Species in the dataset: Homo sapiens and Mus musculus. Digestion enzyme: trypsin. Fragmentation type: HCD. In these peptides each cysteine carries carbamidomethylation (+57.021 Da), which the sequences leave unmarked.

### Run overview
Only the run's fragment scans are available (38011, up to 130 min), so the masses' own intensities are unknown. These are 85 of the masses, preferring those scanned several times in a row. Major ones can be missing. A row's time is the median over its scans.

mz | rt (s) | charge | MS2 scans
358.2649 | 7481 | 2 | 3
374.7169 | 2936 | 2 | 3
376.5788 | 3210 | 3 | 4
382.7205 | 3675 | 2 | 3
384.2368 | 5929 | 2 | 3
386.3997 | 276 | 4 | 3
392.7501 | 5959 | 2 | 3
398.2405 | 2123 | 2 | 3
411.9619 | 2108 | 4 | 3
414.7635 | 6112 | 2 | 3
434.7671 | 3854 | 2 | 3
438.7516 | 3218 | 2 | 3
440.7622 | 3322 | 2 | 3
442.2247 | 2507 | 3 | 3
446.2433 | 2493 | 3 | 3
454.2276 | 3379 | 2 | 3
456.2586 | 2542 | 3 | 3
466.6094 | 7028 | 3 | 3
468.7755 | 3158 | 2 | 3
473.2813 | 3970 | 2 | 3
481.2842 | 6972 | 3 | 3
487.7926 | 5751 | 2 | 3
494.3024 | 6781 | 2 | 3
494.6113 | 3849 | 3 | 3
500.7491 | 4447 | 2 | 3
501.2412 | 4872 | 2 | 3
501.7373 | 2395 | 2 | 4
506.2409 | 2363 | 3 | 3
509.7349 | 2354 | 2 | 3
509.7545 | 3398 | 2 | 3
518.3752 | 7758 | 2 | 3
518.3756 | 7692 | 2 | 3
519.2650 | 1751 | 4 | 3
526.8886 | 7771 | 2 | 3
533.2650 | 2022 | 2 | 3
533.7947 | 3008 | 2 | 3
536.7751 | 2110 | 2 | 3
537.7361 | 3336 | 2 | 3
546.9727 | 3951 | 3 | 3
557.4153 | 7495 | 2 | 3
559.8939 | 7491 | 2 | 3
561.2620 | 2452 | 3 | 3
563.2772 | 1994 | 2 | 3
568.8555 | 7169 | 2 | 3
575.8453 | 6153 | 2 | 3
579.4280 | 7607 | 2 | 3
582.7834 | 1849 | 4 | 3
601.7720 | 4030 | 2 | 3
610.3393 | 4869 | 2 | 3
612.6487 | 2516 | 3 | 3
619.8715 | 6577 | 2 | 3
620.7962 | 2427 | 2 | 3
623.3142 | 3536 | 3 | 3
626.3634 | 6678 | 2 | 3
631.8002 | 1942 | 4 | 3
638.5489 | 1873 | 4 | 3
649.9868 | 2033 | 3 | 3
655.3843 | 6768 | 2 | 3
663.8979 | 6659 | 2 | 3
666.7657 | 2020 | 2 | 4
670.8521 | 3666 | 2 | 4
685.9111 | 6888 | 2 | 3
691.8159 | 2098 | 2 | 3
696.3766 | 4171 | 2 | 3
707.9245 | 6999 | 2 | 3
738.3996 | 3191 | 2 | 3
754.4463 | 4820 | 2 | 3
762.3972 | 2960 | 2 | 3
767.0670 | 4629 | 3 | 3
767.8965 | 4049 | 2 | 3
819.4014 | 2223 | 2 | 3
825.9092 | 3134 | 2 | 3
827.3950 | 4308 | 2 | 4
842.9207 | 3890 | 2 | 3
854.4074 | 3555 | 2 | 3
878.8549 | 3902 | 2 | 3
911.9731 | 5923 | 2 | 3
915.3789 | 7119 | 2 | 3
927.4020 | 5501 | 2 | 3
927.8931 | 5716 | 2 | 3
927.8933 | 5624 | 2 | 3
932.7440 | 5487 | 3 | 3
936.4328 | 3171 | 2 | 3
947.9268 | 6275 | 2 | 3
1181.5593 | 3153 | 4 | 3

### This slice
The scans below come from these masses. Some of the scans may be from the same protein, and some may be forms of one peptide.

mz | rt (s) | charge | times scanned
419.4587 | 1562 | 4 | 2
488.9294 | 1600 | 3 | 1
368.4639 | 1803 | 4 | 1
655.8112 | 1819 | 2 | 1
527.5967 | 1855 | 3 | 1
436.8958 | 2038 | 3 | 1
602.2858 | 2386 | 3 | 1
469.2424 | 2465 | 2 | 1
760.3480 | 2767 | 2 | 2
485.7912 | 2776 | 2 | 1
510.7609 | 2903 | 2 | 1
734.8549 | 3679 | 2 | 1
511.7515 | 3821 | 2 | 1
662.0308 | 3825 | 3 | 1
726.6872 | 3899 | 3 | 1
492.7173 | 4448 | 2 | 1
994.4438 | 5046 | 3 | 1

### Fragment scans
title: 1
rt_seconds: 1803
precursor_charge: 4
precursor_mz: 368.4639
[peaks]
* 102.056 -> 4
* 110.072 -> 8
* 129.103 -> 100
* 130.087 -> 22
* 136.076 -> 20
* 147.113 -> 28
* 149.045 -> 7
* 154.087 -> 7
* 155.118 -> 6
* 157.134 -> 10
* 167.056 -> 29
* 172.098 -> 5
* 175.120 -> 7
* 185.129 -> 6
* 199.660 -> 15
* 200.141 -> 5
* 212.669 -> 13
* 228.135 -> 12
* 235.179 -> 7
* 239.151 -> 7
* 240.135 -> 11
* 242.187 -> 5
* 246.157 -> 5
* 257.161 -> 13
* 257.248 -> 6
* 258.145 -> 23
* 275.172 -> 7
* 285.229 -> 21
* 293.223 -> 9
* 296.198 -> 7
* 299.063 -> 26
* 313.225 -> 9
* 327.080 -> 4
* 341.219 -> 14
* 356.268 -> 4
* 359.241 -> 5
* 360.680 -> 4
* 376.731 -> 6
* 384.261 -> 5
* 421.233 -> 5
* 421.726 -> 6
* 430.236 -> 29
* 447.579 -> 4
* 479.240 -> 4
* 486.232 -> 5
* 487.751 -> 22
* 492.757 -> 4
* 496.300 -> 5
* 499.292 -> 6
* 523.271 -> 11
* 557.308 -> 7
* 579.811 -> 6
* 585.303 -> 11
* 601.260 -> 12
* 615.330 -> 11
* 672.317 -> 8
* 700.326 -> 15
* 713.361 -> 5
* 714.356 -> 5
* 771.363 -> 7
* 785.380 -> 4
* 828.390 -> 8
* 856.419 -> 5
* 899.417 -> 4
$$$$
Marked peaks: E immonium at 102.056, y1-H2O at 129.103, y1-NH3 at 130.087, y1 at 147.113, b2 at 242.187, y2-H2O at 257.161, y2-NH3 at 258.145, y2 at 275.172, a3 at 285.229, b3-NH3 at 296.198, b3 at 313.225, int(KALA) at 384.261, y7-H2O(2+) at 421.233, y7-NH3(2+) at 421.726, y7(2+) at 430.236, y8-NH3(2+) at 479.240, int(EREA) at 486.232, y8(2+) at 487.751, y9(2+) at 523.271, y10(2+) at 579.811, y11(2+) at 615.330
Candidate: IKALADEREAVQK, probability 0.99

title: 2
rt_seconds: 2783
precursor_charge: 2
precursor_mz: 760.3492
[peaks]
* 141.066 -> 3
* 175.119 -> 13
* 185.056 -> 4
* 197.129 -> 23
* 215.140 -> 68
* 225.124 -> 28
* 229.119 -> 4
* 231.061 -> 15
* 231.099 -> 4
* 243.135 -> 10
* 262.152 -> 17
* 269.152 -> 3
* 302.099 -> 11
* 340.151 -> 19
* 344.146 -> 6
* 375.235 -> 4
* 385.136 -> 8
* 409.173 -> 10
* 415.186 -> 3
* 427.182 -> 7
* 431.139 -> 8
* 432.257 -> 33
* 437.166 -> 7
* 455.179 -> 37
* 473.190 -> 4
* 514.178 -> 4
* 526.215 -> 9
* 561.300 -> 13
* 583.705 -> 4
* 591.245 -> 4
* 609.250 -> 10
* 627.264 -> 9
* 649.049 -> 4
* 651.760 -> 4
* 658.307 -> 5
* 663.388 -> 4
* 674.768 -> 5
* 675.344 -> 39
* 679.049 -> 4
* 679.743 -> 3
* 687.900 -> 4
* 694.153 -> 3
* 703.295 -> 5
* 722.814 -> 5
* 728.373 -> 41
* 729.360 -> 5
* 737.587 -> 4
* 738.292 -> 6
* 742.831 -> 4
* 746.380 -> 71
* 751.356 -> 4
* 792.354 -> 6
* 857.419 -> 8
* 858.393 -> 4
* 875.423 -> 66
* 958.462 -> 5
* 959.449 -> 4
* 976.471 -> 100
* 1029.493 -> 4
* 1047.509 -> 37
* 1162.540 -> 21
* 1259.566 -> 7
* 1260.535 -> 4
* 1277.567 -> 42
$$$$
Marked peaks: y1 at 175.119, a2 at 215.140, b2-H2O at 225.124, int(LD) at 229.119, int(DD) at 231.061, int(TE) at 231.099, b2 at 243.135, y2 at 262.152, int(DDA) at 302.099, b3-H2O at 340.151, int(LDD) at 344.146, y3 at 375.235, int(LDDA) at 415.186, y4 at 432.257, b4-H2O at 455.179, b4 at 473.190, b5-H2O at 526.215, y5 at 561.300, b6-H2O at 627.264, y6 at 675.344, y7-H2O at 728.373, y7-NH3 at 729.360, y7 at 746.380, y8-H2O at 857.419, y8-NH3 at 858.393, y8 at 875.423, y9-H2O at 958.462, y9-NH3 at 959.449, y9 at 976.471, y10-H2O at 1029.493, y10 at 1047.509, y11 at 1162.540, y12-NH3 at 1260.535, y12 at 1277.567
Candidate: ELDDATEANEGLSR, probability 0.99

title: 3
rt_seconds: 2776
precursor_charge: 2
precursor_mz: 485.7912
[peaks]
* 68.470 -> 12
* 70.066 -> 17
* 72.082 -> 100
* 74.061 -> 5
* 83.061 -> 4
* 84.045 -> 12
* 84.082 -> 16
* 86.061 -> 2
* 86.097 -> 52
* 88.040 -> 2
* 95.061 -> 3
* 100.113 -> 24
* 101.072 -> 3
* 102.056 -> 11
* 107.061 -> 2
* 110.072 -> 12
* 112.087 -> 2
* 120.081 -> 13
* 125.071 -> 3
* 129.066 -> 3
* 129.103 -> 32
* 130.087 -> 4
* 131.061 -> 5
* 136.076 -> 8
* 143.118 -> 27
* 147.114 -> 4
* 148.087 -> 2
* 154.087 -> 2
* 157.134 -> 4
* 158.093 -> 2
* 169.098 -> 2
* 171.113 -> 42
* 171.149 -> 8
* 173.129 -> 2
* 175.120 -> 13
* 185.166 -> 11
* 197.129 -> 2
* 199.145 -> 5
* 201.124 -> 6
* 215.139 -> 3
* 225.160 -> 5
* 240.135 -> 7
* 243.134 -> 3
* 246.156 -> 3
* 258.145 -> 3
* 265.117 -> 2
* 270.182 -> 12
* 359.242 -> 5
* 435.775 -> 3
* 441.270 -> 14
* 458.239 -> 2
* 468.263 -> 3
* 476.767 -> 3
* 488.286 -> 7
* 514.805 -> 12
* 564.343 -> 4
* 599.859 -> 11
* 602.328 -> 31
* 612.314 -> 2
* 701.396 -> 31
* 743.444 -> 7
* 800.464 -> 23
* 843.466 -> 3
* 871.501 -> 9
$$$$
Marked peaks: V immonium at 72.082, L/I immonium at 86.097, R-NH3 immonium at 112.087, a2 at 143.118, y1-NH3 at 158.093, b2 at 171.113, int(VV-CO) at 171.149, y1 at 175.120, int(VV) at 199.145, int(Q[Deamidated]I-CO) at 215.139, int(Q[Deamidated]I) at 243.134, y2 at 246.156, b3 at 270.182, y3 at 359.242, y4 at 488.286, y5 at 602.328, y6 at 701.396, y7 at 800.464, y8 at 871.501
Candidate: VAVVNQ[Deamidated]IAR, probability 0.95

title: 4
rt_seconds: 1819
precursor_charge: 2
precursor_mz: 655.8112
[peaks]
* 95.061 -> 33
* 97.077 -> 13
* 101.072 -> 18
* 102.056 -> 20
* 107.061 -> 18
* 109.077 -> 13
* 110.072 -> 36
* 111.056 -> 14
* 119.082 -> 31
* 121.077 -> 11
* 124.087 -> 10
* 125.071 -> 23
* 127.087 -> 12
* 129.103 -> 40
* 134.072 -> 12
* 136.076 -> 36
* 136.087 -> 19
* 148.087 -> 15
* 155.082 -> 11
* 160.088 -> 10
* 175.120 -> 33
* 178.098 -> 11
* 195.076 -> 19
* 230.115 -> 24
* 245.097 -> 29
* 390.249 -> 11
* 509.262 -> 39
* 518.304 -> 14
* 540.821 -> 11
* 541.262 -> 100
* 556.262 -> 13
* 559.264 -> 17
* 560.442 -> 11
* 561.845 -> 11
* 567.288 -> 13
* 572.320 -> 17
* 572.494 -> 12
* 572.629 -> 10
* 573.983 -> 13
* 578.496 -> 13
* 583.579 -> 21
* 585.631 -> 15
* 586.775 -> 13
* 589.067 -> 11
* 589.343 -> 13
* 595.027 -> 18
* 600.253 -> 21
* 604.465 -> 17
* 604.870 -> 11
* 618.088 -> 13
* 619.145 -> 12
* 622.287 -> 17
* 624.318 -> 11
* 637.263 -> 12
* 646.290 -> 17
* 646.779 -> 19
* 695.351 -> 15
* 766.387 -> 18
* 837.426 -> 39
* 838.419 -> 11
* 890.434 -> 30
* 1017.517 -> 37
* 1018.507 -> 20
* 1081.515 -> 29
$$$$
Marked peaks: Q immonium at 101.072, Y immonium at 136.076, y1 at 175.120, b2 at 230.115, y10-CH4SO(2+) at 509.262, y10(2+) at 541.262, y5 at 567.288, y6 at 695.351, y7 at 766.387, y8 at 837.426, y10-CH4SO at 1017.517, y10 at 1081.515
Candidate: TQPM[Oxidation]AAQAASYR, probability 0.80; alternatively something else, probability 0.20

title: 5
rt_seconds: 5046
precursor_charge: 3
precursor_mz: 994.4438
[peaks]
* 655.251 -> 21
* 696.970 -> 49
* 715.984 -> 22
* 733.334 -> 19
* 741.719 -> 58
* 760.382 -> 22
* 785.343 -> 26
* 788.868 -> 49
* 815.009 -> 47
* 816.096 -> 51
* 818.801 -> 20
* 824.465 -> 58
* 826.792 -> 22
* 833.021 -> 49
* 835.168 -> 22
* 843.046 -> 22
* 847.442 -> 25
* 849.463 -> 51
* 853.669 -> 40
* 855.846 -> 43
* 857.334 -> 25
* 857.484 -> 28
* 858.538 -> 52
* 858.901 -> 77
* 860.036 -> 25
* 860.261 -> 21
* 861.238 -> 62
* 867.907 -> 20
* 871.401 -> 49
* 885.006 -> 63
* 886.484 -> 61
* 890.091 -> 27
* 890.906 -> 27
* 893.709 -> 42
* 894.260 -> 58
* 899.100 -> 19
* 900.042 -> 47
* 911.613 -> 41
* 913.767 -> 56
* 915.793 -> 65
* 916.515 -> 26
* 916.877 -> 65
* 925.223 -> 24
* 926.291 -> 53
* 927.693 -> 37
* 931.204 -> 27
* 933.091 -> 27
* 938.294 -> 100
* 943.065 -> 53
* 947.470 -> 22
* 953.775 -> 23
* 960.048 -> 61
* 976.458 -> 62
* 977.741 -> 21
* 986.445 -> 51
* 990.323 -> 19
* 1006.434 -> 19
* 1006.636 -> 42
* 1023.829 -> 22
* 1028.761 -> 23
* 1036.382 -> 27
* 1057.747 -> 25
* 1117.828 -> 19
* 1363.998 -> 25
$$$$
Marked peaks: nothing assigned
Candidate: unidentified

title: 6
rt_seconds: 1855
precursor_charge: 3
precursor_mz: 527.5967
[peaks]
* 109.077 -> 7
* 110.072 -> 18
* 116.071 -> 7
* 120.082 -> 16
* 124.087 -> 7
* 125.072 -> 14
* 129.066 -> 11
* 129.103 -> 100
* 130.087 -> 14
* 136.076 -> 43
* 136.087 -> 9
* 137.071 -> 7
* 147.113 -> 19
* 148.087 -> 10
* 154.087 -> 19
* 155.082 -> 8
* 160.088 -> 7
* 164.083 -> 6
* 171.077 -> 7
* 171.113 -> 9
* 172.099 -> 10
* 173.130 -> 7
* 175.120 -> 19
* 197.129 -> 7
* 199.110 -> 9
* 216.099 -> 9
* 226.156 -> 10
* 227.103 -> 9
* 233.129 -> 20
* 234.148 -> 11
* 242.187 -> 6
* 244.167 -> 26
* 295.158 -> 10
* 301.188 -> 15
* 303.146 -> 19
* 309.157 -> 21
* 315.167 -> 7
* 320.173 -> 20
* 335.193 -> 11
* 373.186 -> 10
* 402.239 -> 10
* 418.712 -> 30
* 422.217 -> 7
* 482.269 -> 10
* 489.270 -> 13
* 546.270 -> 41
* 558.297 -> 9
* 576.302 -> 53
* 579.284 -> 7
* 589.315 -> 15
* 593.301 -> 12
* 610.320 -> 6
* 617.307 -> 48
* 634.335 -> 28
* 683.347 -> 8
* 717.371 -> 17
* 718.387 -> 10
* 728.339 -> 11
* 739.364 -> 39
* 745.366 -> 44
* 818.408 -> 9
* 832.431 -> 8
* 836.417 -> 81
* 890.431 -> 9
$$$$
Marked peaks: y1-H2O at 129.103, y1-NH3 at 130.087, Y immonium at 136.076, y1 at 147.113, int(GP) at 155.082, int(PE-CO) at 199.110, y2-H2O at 226.156, int(PE) at 227.103, y2 at 244.167, y3 at 301.188, b2-NH3 at 303.146, b5(2+) at 309.157, b2 at 320.173, b6(2+) at 373.186, y4 at 402.239, y8(2+) at 418.712, y5 at 489.270, b4 at 546.270, y6 at 576.302, a5 at 589.315, b5 at 617.307, a6 at 717.371, b6-NH3 at 728.339, y7 at 739.364, b6 at 745.366, y8-H2O at 818.408, y8 at 836.417
Candidate: YRPEAQPYSSTGPK, probability 0.99

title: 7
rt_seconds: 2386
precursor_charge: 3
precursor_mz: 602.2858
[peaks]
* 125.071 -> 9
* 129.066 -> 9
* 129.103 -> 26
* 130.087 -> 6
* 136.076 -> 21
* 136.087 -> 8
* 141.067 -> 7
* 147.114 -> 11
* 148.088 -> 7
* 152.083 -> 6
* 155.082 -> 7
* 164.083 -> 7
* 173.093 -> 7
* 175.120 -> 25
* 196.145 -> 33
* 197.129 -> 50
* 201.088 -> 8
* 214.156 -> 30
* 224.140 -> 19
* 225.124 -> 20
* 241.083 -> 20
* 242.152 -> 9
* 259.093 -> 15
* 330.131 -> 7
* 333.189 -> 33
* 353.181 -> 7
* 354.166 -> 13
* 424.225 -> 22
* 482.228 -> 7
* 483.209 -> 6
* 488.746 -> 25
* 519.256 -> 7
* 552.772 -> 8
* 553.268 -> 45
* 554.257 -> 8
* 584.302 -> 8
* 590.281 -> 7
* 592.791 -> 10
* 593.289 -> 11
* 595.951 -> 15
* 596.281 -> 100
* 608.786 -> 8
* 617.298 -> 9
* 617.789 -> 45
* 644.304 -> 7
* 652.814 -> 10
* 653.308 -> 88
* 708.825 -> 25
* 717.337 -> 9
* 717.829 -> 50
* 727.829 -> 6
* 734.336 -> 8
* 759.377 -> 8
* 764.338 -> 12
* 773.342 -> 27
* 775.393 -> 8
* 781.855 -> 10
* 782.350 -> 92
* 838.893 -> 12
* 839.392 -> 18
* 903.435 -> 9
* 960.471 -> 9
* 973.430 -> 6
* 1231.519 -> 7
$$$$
Marked peaks: int(AT-H2O) at 155.082, int(AT) at 173.093, y1 at 175.120, int(EA) at 201.088, a2 at 214.156, b2-H2O at 224.140, b2-NH3 at 225.124, int(EE-H2O) at 241.083, b2 at 242.152, int(EE) at 259.093, int(EEA) at 330.131, y3 at 333.189, b3-H2O at 353.181, b3-NH3 at 354.166, y8(2+) at 424.225, b4-H2O at 482.228, b4-NH3 at 483.209, y9(2+) at 488.746, y5 at 519.256, y10(2+) at 553.268, parent-H2O(3+) at 596.281, y11-H2O(2+) at 608.786, y11(2+) at 617.789, y12-H2O(2+) at 644.304, y12(2+) at 653.308, y13-H2O(2+) at 708.825, y13(2+) at 717.829, b13-H2O(2+) at 727.829, y7-NH3 at 759.377, y14-H2O(2+) at 773.342, y14(2+) at 782.350, y15(2+) at 838.893, y15(2+) isotope at 839.392
Candidate: QLEEAEEEATRAN[Deamidated]ASR, probability 0.95

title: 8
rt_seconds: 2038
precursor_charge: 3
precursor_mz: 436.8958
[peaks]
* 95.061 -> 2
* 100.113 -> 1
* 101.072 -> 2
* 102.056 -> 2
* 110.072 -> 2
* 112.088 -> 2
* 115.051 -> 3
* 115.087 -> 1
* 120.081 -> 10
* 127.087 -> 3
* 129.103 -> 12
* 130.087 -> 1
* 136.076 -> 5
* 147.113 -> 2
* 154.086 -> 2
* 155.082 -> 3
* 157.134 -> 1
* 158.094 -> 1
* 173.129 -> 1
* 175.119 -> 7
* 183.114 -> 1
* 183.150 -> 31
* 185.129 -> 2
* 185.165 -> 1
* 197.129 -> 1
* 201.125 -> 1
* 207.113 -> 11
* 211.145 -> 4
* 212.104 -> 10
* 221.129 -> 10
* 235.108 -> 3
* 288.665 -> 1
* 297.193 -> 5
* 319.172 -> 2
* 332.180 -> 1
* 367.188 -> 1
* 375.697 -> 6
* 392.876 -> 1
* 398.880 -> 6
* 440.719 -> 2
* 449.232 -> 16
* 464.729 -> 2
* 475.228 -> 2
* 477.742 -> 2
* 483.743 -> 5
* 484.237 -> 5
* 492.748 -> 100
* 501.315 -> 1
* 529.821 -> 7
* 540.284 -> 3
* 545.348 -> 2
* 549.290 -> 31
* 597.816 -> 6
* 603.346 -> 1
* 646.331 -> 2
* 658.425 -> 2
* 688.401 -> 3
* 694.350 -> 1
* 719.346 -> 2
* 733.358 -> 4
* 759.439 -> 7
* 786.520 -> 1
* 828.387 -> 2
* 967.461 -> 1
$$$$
Marked peaks: R-NH3 immonium at 112.088, b2 at 115.051, F immonium at 120.081, int(GP-CO) at 127.087, int(GP) at 155.082, y1-NH3 at 158.094, int(IS-CO) at 173.129, y1 at 175.119, int(IS-H2O) at 183.114, int(PI-CO) at 183.150, int(IS) at 201.125, int(SF-CO) at 207.113, int(PI) at 211.145, b3 at 212.104, int(SF) at 235.108, y5(2+) at 288.665, y3 at 319.172, y6(2+) at 332.180, y7-NH3(2+) at 367.188, y7(2+) at 375.697, y11(3+) at 398.880, y8-NH3(2+) at 440.719, y8(2+) at 449.232, y9-H2O(2+) at 483.743, y9-NH3(2+) at 484.237, y9(2+) at 492.748, y10-H2O(2+) at 540.284, y10(2+) at 549.290, y11(2+) at 597.816, b8 at 733.358, y9-NH3 at 967.461
Candidate: GGPISFSSSR[Methyl]SGR, probability 0.85; alternatively something else, probability 0.15

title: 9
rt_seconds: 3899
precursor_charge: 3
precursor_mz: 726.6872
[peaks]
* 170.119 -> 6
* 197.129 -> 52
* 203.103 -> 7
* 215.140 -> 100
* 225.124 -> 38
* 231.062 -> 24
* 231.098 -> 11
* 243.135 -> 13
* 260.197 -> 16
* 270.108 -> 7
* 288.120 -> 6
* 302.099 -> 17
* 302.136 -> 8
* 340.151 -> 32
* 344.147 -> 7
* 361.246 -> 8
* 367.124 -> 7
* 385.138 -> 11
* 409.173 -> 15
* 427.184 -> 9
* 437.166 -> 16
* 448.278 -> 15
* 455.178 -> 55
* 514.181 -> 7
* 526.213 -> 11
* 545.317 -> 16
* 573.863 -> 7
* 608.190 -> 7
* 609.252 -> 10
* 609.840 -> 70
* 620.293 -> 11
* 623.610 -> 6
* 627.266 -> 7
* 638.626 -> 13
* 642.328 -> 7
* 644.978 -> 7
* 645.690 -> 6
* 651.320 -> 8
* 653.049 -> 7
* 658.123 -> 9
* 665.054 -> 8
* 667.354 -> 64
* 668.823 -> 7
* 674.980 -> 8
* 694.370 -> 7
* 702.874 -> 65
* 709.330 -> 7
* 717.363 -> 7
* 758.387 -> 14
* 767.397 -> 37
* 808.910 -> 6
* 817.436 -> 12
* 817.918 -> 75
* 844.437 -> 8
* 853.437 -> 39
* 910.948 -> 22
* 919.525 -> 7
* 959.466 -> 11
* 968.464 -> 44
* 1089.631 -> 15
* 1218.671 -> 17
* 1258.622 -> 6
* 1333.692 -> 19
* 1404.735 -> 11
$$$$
Against scan 2, this peptide measures about 658.36 Da heavier. The peaks in common include scan 2's b2. Moved by the same mass: that scan's y6 to 1333.692 (y12 here), y7 to 1404.735 (y13 here).
Marked peaks: int(TE-CO) at 203.103, a2 at 215.140, b2-H2O at 225.124, int(DD) at 231.062, int(TE) at 231.098, b2 at 243.135, y2 at 260.197, int(DAT-H2O) at 270.108, int(DAT) at 288.120, int(DDA) at 302.099, int(ATE) at 302.136, b3-H2O at 340.151, int(LDD) at 344.147, y3 at 361.246, y4 at 448.278, b4-H2O at 455.178, b5-H2O at 526.213, y10(2+) at 545.317, y11(2+) at 609.840, b6-H2O at 627.266, y12(2+) at 667.354, y13(2+) at 702.874, y14-H2O(2+) at 758.387, y14(2+) at 767.397, y15-H2O(2+) at 808.910, y15(2+) at 817.918, y16-H2O(2+) at 844.437, y16(2+) at 853.437, y17(2+) at 910.948, y8 at 919.525, y18-H2O(2+) at 959.466, y18(2+) at 968.464, y10 at 1089.631, y11 at 1218.671, y12 at 1333.692, y13 at 1404.735
Candidate: ELDDATEAN[Deamidated]EGLSREVSTLK, probability 0.99

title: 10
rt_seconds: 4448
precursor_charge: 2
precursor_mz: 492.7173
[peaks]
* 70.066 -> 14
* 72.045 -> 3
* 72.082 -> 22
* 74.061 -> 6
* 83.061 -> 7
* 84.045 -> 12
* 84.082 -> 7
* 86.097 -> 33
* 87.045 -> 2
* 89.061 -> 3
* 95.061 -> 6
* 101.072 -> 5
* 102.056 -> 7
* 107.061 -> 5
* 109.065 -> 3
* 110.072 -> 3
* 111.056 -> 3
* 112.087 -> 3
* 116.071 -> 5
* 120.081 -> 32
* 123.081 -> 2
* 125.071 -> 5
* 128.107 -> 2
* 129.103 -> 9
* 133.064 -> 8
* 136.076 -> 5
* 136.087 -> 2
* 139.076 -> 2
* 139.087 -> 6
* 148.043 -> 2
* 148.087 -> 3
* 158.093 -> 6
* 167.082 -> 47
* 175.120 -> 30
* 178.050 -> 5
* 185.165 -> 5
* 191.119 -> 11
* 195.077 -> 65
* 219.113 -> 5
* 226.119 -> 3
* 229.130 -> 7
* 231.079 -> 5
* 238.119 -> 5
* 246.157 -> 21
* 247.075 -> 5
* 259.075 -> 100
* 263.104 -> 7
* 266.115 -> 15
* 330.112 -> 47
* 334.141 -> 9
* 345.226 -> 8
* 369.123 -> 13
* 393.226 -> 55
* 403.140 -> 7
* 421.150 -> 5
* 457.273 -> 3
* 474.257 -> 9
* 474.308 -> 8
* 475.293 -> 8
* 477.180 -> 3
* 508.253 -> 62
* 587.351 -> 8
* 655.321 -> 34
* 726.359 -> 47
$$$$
Marked peaks: a1 at 84.045, Q immonium at 101.072, R-NH3 immonium at 112.087, F immonium at 120.081, y1-NH3 at 158.093, y1 at 175.120, int(AF-CO) at 191.119, b2-CH4SO at 195.077, int(AF) at 219.113, y2-NH3 at 229.130, a2 at 231.079, y2 at 246.157, b2 at 259.075, int(FD) at 263.104, b3-CH4SO at 266.115, b3 at 330.112, int(AFD) at 334.141, y3 at 393.226, b4 at 477.180, y4 at 508.253, y5 at 655.321, y6 at 726.359
Candidate: [Gln->pyro-Glu]-QM[Oxidation]AFDFAR, probability 0.99

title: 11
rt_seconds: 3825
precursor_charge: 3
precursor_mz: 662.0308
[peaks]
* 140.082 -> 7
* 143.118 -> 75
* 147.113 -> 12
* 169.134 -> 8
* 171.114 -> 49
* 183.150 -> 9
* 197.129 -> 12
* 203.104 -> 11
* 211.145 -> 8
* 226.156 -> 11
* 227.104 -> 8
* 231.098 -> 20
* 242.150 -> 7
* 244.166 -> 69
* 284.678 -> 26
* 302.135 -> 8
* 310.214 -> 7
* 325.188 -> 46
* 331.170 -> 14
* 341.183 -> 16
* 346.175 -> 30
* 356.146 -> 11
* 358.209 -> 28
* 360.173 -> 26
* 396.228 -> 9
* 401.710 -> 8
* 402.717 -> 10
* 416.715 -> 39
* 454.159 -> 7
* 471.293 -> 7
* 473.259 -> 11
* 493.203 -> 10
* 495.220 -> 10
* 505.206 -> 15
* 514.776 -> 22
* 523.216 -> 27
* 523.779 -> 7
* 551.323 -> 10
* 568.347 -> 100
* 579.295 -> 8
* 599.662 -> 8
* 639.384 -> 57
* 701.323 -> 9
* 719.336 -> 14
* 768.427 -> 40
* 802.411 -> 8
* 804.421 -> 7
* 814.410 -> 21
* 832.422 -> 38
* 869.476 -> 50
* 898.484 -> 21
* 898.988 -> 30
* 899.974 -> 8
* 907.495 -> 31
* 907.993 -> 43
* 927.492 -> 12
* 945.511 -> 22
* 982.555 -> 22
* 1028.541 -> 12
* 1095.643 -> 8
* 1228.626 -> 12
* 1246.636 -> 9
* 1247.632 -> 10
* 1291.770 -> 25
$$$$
Marked peaks: a2 at 143.118, y1 at 147.113, b2 at 171.114, int(PL-CO) at 183.150, int(TE-CO) at 203.104, int(PL) at 211.145, y2-H2O at 226.156, int(PE) at 227.104, int(TE) at 231.098, y2 at 244.166, y5(2+) at 284.678, int(TEA) at 302.135, int(PLN) at 325.188, y3-NH3 at 341.183, int(PEE) at 356.146, y3 at 358.209, int(APLN) at 396.228, y4 at 471.293, int(PEEH) at 493.203, y5-NH3 at 551.323, y5 at 568.347, y6 at 639.384, int(PEEHP[Oxidation]I) at 719.336, y7 at 768.427, y8 at 869.476, y16-H2O(2+) at 898.484, y16-H2O(2+) isotope at 898.988, y16(2+) at 907.495, y16(2+) isotope at 907.993, y9 at 982.555, y10 at 1095.643
Candidate: VAPEEHP[Oxidation]ILLTEAPLNPK, probability 0.35; alternatively VAP[Oxidation]EEHPILLTEAPLNPK, probability 0.35; alternatively VAPEEH[Oxidation]PILLTEAPLNPK, probability 0.05; alternatively something else, probability 0.25
Same sequence; the site is what is uncertain.

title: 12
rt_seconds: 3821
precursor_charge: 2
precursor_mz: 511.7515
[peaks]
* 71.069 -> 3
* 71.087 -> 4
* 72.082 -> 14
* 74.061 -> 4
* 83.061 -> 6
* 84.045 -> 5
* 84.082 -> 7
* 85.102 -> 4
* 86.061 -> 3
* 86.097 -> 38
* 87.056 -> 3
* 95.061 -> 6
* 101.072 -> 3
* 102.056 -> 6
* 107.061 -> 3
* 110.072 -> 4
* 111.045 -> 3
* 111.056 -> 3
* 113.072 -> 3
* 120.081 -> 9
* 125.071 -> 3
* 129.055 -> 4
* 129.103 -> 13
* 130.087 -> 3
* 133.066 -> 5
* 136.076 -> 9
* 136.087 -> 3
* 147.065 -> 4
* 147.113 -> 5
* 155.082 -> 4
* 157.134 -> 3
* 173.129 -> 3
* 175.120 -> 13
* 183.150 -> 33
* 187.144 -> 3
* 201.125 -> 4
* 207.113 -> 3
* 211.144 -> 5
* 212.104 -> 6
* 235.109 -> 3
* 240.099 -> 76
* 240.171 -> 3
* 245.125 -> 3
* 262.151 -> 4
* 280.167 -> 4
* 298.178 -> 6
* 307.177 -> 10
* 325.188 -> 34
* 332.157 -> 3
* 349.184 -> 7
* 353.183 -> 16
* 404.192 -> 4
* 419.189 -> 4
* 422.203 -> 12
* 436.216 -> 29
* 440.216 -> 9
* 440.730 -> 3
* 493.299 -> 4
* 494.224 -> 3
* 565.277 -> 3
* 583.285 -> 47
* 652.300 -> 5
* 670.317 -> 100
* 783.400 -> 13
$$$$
Marked peaks: L/I immonium at 86.097, F immonium at 120.081, int(GP) at 155.082, int(IS-CO) at 173.129, y1 at 175.120, int(PI-CO) at 183.150, int(IS) at 201.125, int(SF-CO) at 207.113, int(PI) at 211.144, a3 at 212.104, int(SF) at 235.109, b3 at 240.099, y2-NH3 at 245.125, y2 at 262.151, int(PIS-H2O) at 280.167, int(PIS) at 298.178, a4 at 325.188, y3-NH3 at 332.157, y3 at 349.184, b4 at 353.183, y4-NH3 at 419.189, b5-H2O at 422.203, y4 at 436.216, b5 at 440.216, y8(2+) at 440.730, y5-H2O at 565.277, y5 at 583.285, y6-H2O at 652.300, y6 at 670.317, y7 at 783.400
Candidate: [Formyl]-GGPISFSSSR, probability 0.90

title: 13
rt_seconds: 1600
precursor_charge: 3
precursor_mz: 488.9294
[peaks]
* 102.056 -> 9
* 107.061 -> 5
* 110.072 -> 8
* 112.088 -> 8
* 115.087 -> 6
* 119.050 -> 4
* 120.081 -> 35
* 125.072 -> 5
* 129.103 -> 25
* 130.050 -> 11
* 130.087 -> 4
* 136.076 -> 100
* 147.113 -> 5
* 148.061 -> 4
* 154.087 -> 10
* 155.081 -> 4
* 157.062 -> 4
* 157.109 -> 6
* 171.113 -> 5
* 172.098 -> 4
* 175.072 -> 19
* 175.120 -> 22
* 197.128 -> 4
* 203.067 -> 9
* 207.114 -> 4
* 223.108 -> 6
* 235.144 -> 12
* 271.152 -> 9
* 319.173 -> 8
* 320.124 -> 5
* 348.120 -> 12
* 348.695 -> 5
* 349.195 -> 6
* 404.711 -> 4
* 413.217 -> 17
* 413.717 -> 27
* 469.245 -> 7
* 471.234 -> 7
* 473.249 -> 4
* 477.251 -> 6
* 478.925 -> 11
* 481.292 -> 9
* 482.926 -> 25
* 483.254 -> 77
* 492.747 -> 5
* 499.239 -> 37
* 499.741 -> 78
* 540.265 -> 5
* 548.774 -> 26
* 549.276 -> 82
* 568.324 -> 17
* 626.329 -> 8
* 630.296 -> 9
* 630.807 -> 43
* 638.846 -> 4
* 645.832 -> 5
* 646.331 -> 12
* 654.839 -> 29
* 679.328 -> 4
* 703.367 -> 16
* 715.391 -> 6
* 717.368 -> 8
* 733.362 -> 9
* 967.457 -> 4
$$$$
Relative to scan 8, this peptide measures about 156.10 Da heavier. Shared peaks include scan 8's y1, y3 and y9(2+). Shifted by that mass: that scan's b2 to 271.152 (b3 here).
Marked peaks: R-NH3 immonium at 112.088, F immonium at 120.081, y1-H2O at 157.109, y1 at 175.120, b3 at 271.152, y3 at 319.173, b7-H2O(2+) at 349.195, b5 at 481.292, parent-H2O(3+) at 482.926, parent-NH3(3+) at 483.254, y9(2+) at 492.747, b6 at 568.324, y12(2+) at 626.329, b13(2+) at 645.832, y6-NH3 at 646.331, y13(2+) at 654.839, b7 at 715.391, y7-NH3 at 733.362, y9-NH3 at 967.457
Candidate: RGGPISFSSSR[Methyl]SGR, probability 0.85; alternatively something else, probability 0.15

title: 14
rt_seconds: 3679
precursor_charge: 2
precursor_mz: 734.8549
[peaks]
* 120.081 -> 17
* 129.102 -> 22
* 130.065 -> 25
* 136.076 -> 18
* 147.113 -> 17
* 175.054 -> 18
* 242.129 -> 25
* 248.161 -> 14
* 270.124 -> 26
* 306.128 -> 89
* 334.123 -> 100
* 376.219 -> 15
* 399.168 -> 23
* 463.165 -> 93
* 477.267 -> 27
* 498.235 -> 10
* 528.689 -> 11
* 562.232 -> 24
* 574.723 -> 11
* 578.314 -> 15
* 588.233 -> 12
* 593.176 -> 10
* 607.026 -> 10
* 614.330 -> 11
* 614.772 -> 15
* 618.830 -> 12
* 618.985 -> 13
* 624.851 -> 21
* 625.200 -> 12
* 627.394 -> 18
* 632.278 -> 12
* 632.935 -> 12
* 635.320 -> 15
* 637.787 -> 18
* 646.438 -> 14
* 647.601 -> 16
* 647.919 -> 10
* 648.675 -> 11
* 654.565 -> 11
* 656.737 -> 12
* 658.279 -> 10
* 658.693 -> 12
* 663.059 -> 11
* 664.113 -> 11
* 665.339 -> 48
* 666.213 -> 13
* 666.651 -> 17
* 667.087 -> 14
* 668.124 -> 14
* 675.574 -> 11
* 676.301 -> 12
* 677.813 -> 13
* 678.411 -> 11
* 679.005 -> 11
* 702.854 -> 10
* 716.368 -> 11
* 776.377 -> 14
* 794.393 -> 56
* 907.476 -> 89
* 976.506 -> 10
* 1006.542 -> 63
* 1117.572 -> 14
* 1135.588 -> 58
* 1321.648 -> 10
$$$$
Marked peaks: y1-H2O at 129.102, y1 at 147.113, y2 at 248.161, b2-CH4SO at 270.124, a2 at 306.128, b2 at 334.123, y3 at 376.219, b3-CH4SO at 399.168, b3 at 463.165, y4 at 477.267, b4-CH4SO at 498.235, b4 at 562.232, y5 at 578.314, y6 at 665.339, parent-CH4SO(2+) at 702.854, y7-H2O at 776.377, y7 at 794.393, y8 at 907.476, y9 at 1006.542, y10-H2O at 1117.572, y10 at 1135.588, y11 at 1321.648
Candidate: M[Oxidation]WEVLESTTQTK, probability 0.99

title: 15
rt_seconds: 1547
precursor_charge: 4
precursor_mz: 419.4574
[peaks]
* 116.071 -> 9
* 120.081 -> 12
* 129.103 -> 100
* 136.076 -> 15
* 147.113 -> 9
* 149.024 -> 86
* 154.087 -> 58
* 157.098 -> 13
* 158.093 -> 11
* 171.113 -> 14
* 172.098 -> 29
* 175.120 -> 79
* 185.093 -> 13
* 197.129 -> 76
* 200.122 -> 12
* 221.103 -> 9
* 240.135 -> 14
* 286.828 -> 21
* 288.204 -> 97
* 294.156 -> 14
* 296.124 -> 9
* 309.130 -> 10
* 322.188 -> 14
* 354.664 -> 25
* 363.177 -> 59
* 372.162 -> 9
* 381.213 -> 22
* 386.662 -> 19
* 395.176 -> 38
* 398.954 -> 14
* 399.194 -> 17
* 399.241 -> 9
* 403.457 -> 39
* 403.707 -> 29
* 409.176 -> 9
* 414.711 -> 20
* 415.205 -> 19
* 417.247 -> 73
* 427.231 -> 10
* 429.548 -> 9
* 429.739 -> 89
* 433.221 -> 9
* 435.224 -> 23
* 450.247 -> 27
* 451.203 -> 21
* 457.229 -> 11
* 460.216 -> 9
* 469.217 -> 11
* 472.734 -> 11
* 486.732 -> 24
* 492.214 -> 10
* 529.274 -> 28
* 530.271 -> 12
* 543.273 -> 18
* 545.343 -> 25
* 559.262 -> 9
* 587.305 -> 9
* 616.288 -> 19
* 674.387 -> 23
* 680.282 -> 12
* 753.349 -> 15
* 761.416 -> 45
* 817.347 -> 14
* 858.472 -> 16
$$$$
Marked peaks: int(PS-CO) at 157.098, y1-NH3 at 158.093, y1 at 175.120, int(PS) at 185.093, a2 at 197.129, y3-H2O(2+) at 200.122, y7(3+) at 286.828, y2 at 288.204, int(HNG) at 309.130, b3 at 372.162, y6(2+) at 381.213, y3-H2O at 399.241, parent-CH4SO(4+) at 403.457, parent-CH4SO(4+) isotope at 403.707, b7(2+) at 409.176, parent-NH3(4+) at 415.205, y3 at 417.247, y7(2+) at 429.739, y11(3+) at 435.224, b9-H2O(2+) at 492.214, y4 at 545.343, b5-CH4SO at 559.262, b6-CH4SO at 616.288, y5 at 674.387, b6 at 680.282, b7-CH4SO at 753.349, y6 at 761.416, b7 at 817.347, y7 at 858.472
Candidate: [Gln->pyro-Glu]-QLM[Oxidation]HNGHPSEKEIR, probability 0.99

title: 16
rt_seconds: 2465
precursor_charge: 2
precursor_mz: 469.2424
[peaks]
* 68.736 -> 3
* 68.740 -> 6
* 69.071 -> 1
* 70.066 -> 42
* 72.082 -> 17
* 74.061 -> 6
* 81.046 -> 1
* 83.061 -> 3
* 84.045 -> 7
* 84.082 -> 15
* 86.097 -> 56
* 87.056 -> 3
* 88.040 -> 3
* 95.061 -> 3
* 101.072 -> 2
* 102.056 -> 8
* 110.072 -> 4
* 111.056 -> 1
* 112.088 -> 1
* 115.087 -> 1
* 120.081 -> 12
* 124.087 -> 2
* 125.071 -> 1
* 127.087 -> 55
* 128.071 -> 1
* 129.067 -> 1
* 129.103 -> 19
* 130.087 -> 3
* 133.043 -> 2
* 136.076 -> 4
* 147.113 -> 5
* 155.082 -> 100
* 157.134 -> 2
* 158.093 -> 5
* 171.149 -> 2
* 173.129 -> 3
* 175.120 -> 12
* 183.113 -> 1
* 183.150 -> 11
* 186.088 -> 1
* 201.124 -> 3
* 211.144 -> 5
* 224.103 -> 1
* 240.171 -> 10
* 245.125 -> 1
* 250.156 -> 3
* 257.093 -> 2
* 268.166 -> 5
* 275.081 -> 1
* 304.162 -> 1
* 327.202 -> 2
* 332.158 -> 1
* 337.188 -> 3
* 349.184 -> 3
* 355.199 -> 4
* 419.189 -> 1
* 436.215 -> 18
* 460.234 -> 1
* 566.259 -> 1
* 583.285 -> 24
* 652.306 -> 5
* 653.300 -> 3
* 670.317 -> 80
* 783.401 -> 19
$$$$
Compared with scan 12, the neutral mass is about 85.02 Da lighter. The peaks in common include that scan's y1, y3, y4, y5, y6 and y7. Shifted by that mass: that scan's b3 to 155.082 (b2 here), b4 to 268.166 (b3 here), b5 to 355.199 (b4 here).
Marked peaks: P immonium at 70.066, L/I immonium at 86.097, R-NH3 immonium at 112.088, F immonium at 120.081, a2 at 127.087, b2 at 155.082, y1-NH3 at 158.093, int(IS-CO) at 173.129, y1 at 175.120, int(IS-H2O) at 183.113, int(PI-CO) at 183.150, int(IS) at 201.124, int(PI) at 211.144, a3 at 240.171, y2-NH3 at 245.125, b3-H2O at 250.156, b3 at 268.166, a4 at 327.202, y3-NH3 at 332.158, b4-H2O at 337.188, y3 at 349.184, b4 at 355.199, y4-NH3 at 419.189, y4 at 436.215, parent-H2O(2+) at 460.234, y5-NH3 at 566.259, y5 at 583.285, y6-H2O at 652.306, y6 at 670.317, y7 at 783.401
Candidate: GPISFSSSR, probability 0.99

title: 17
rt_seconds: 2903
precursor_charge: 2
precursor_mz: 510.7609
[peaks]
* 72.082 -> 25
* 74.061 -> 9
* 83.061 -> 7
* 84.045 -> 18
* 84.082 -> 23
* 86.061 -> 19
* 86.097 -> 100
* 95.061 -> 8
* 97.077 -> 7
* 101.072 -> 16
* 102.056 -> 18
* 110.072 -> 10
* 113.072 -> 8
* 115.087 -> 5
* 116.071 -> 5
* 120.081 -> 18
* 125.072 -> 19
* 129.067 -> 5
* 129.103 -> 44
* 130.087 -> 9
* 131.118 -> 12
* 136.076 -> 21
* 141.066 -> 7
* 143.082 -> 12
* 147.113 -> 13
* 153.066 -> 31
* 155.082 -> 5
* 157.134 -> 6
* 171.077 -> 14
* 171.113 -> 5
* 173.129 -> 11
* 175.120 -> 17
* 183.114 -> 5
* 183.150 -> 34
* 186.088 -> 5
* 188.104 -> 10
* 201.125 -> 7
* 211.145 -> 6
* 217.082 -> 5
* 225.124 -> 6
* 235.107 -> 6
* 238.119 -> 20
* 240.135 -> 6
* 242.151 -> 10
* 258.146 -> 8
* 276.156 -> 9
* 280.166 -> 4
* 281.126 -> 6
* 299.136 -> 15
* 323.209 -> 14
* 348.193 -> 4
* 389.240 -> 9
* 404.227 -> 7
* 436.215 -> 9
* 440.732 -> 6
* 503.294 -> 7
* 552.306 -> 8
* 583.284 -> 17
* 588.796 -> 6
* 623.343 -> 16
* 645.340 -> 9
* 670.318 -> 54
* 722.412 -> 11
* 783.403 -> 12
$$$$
Relative to scan 12, the neutral mass is about 1.98 Da lighter. Recurring here: scan 12's y1, y4, y5, y6, y7 and y8(2+). Moved by the same mass: that scan's b3 to 238.119.
Marked peaks: b1 at 84.045, L/I immonium at 86.097, a2 at 113.072, F immonium at 120.081, b2 at 141.066, y1 at 175.120, b3 at 238.119, int(ISF) at 348.193, y4 at 436.215, y8(2+) at 440.732, y5 at 583.284, y6 at 670.318, y7 at 783.403
Candidate: [Delta:H(2)C(2)]-GGPISFSSSR, probability 0.85; alternatively something else, probability 0.15

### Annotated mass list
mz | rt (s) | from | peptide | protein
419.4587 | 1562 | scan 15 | [Gln->pyro-Glu]-QLM[Oxidation]HNGHPSEKEIR | Sptbn1
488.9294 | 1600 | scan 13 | RGGPISFSSSR[Methyl]SGR | Myh10
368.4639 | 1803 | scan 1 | IKALADEREAVQK | Sptbn1 (or a close relative)
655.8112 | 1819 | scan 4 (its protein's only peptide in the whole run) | TQPM[Oxidation]AAQAASYR (uncertain) | Rbm14, if the peptide is right (rests on one peptide)
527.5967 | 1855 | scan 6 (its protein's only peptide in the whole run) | YRPEAQPYSSTGPK | Tjp1 (rests on one peptide)
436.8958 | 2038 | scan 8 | GGPISFSSSR[Methyl]SGR | Myh10
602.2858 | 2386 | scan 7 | QLEEAEEEATRAN[Deamidated]ASR | Myh10
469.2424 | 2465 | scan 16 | GPISFSSSR | Myh10
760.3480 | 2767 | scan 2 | ELDDATEANEGLSR | Myh10
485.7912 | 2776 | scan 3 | VAVVNQ[Deamidated]IAR | Sptbn1
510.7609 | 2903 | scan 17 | [Delta:H(2)C(2)]-GGPISFSSSR | Myh10
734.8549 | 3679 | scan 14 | M[Oxidation]WEVLESTTQTK | Sptbn1
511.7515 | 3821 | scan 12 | [Formyl]-GGPISFSSSR | Myh10
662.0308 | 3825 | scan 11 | VAPEEHP[Oxidation]ILLTEAPLNPK (only a guess) | POTEE (or a close relative), if the peptide is right
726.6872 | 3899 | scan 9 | ELDDATEAN[Deamidated]EGLSREVSTLK | Myh10
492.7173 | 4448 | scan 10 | [Gln->pyro-Glu]-QM[Oxidation]AFDFAR | Snap91
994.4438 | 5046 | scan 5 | unlabelled | -

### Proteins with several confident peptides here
- Scans 1, 3, 14 and 15: 4 peptides of Spectrin beta chain, non-erythrocytic 1 (Sptbn1, Q62261). These scans cover residues 45-57, 905-927 and 1361-1372 of its 2363 residues. 1 of the peptides could also come from a close relative.
- Scans 2, 7, 8, 9, 12, 13, 16 and 17: 7 peptides of Myosin-10 (Myh10, Q61879). These scans cover residues 1885-1900, 1906-1925 and 1930-1943 of its 1976 residues.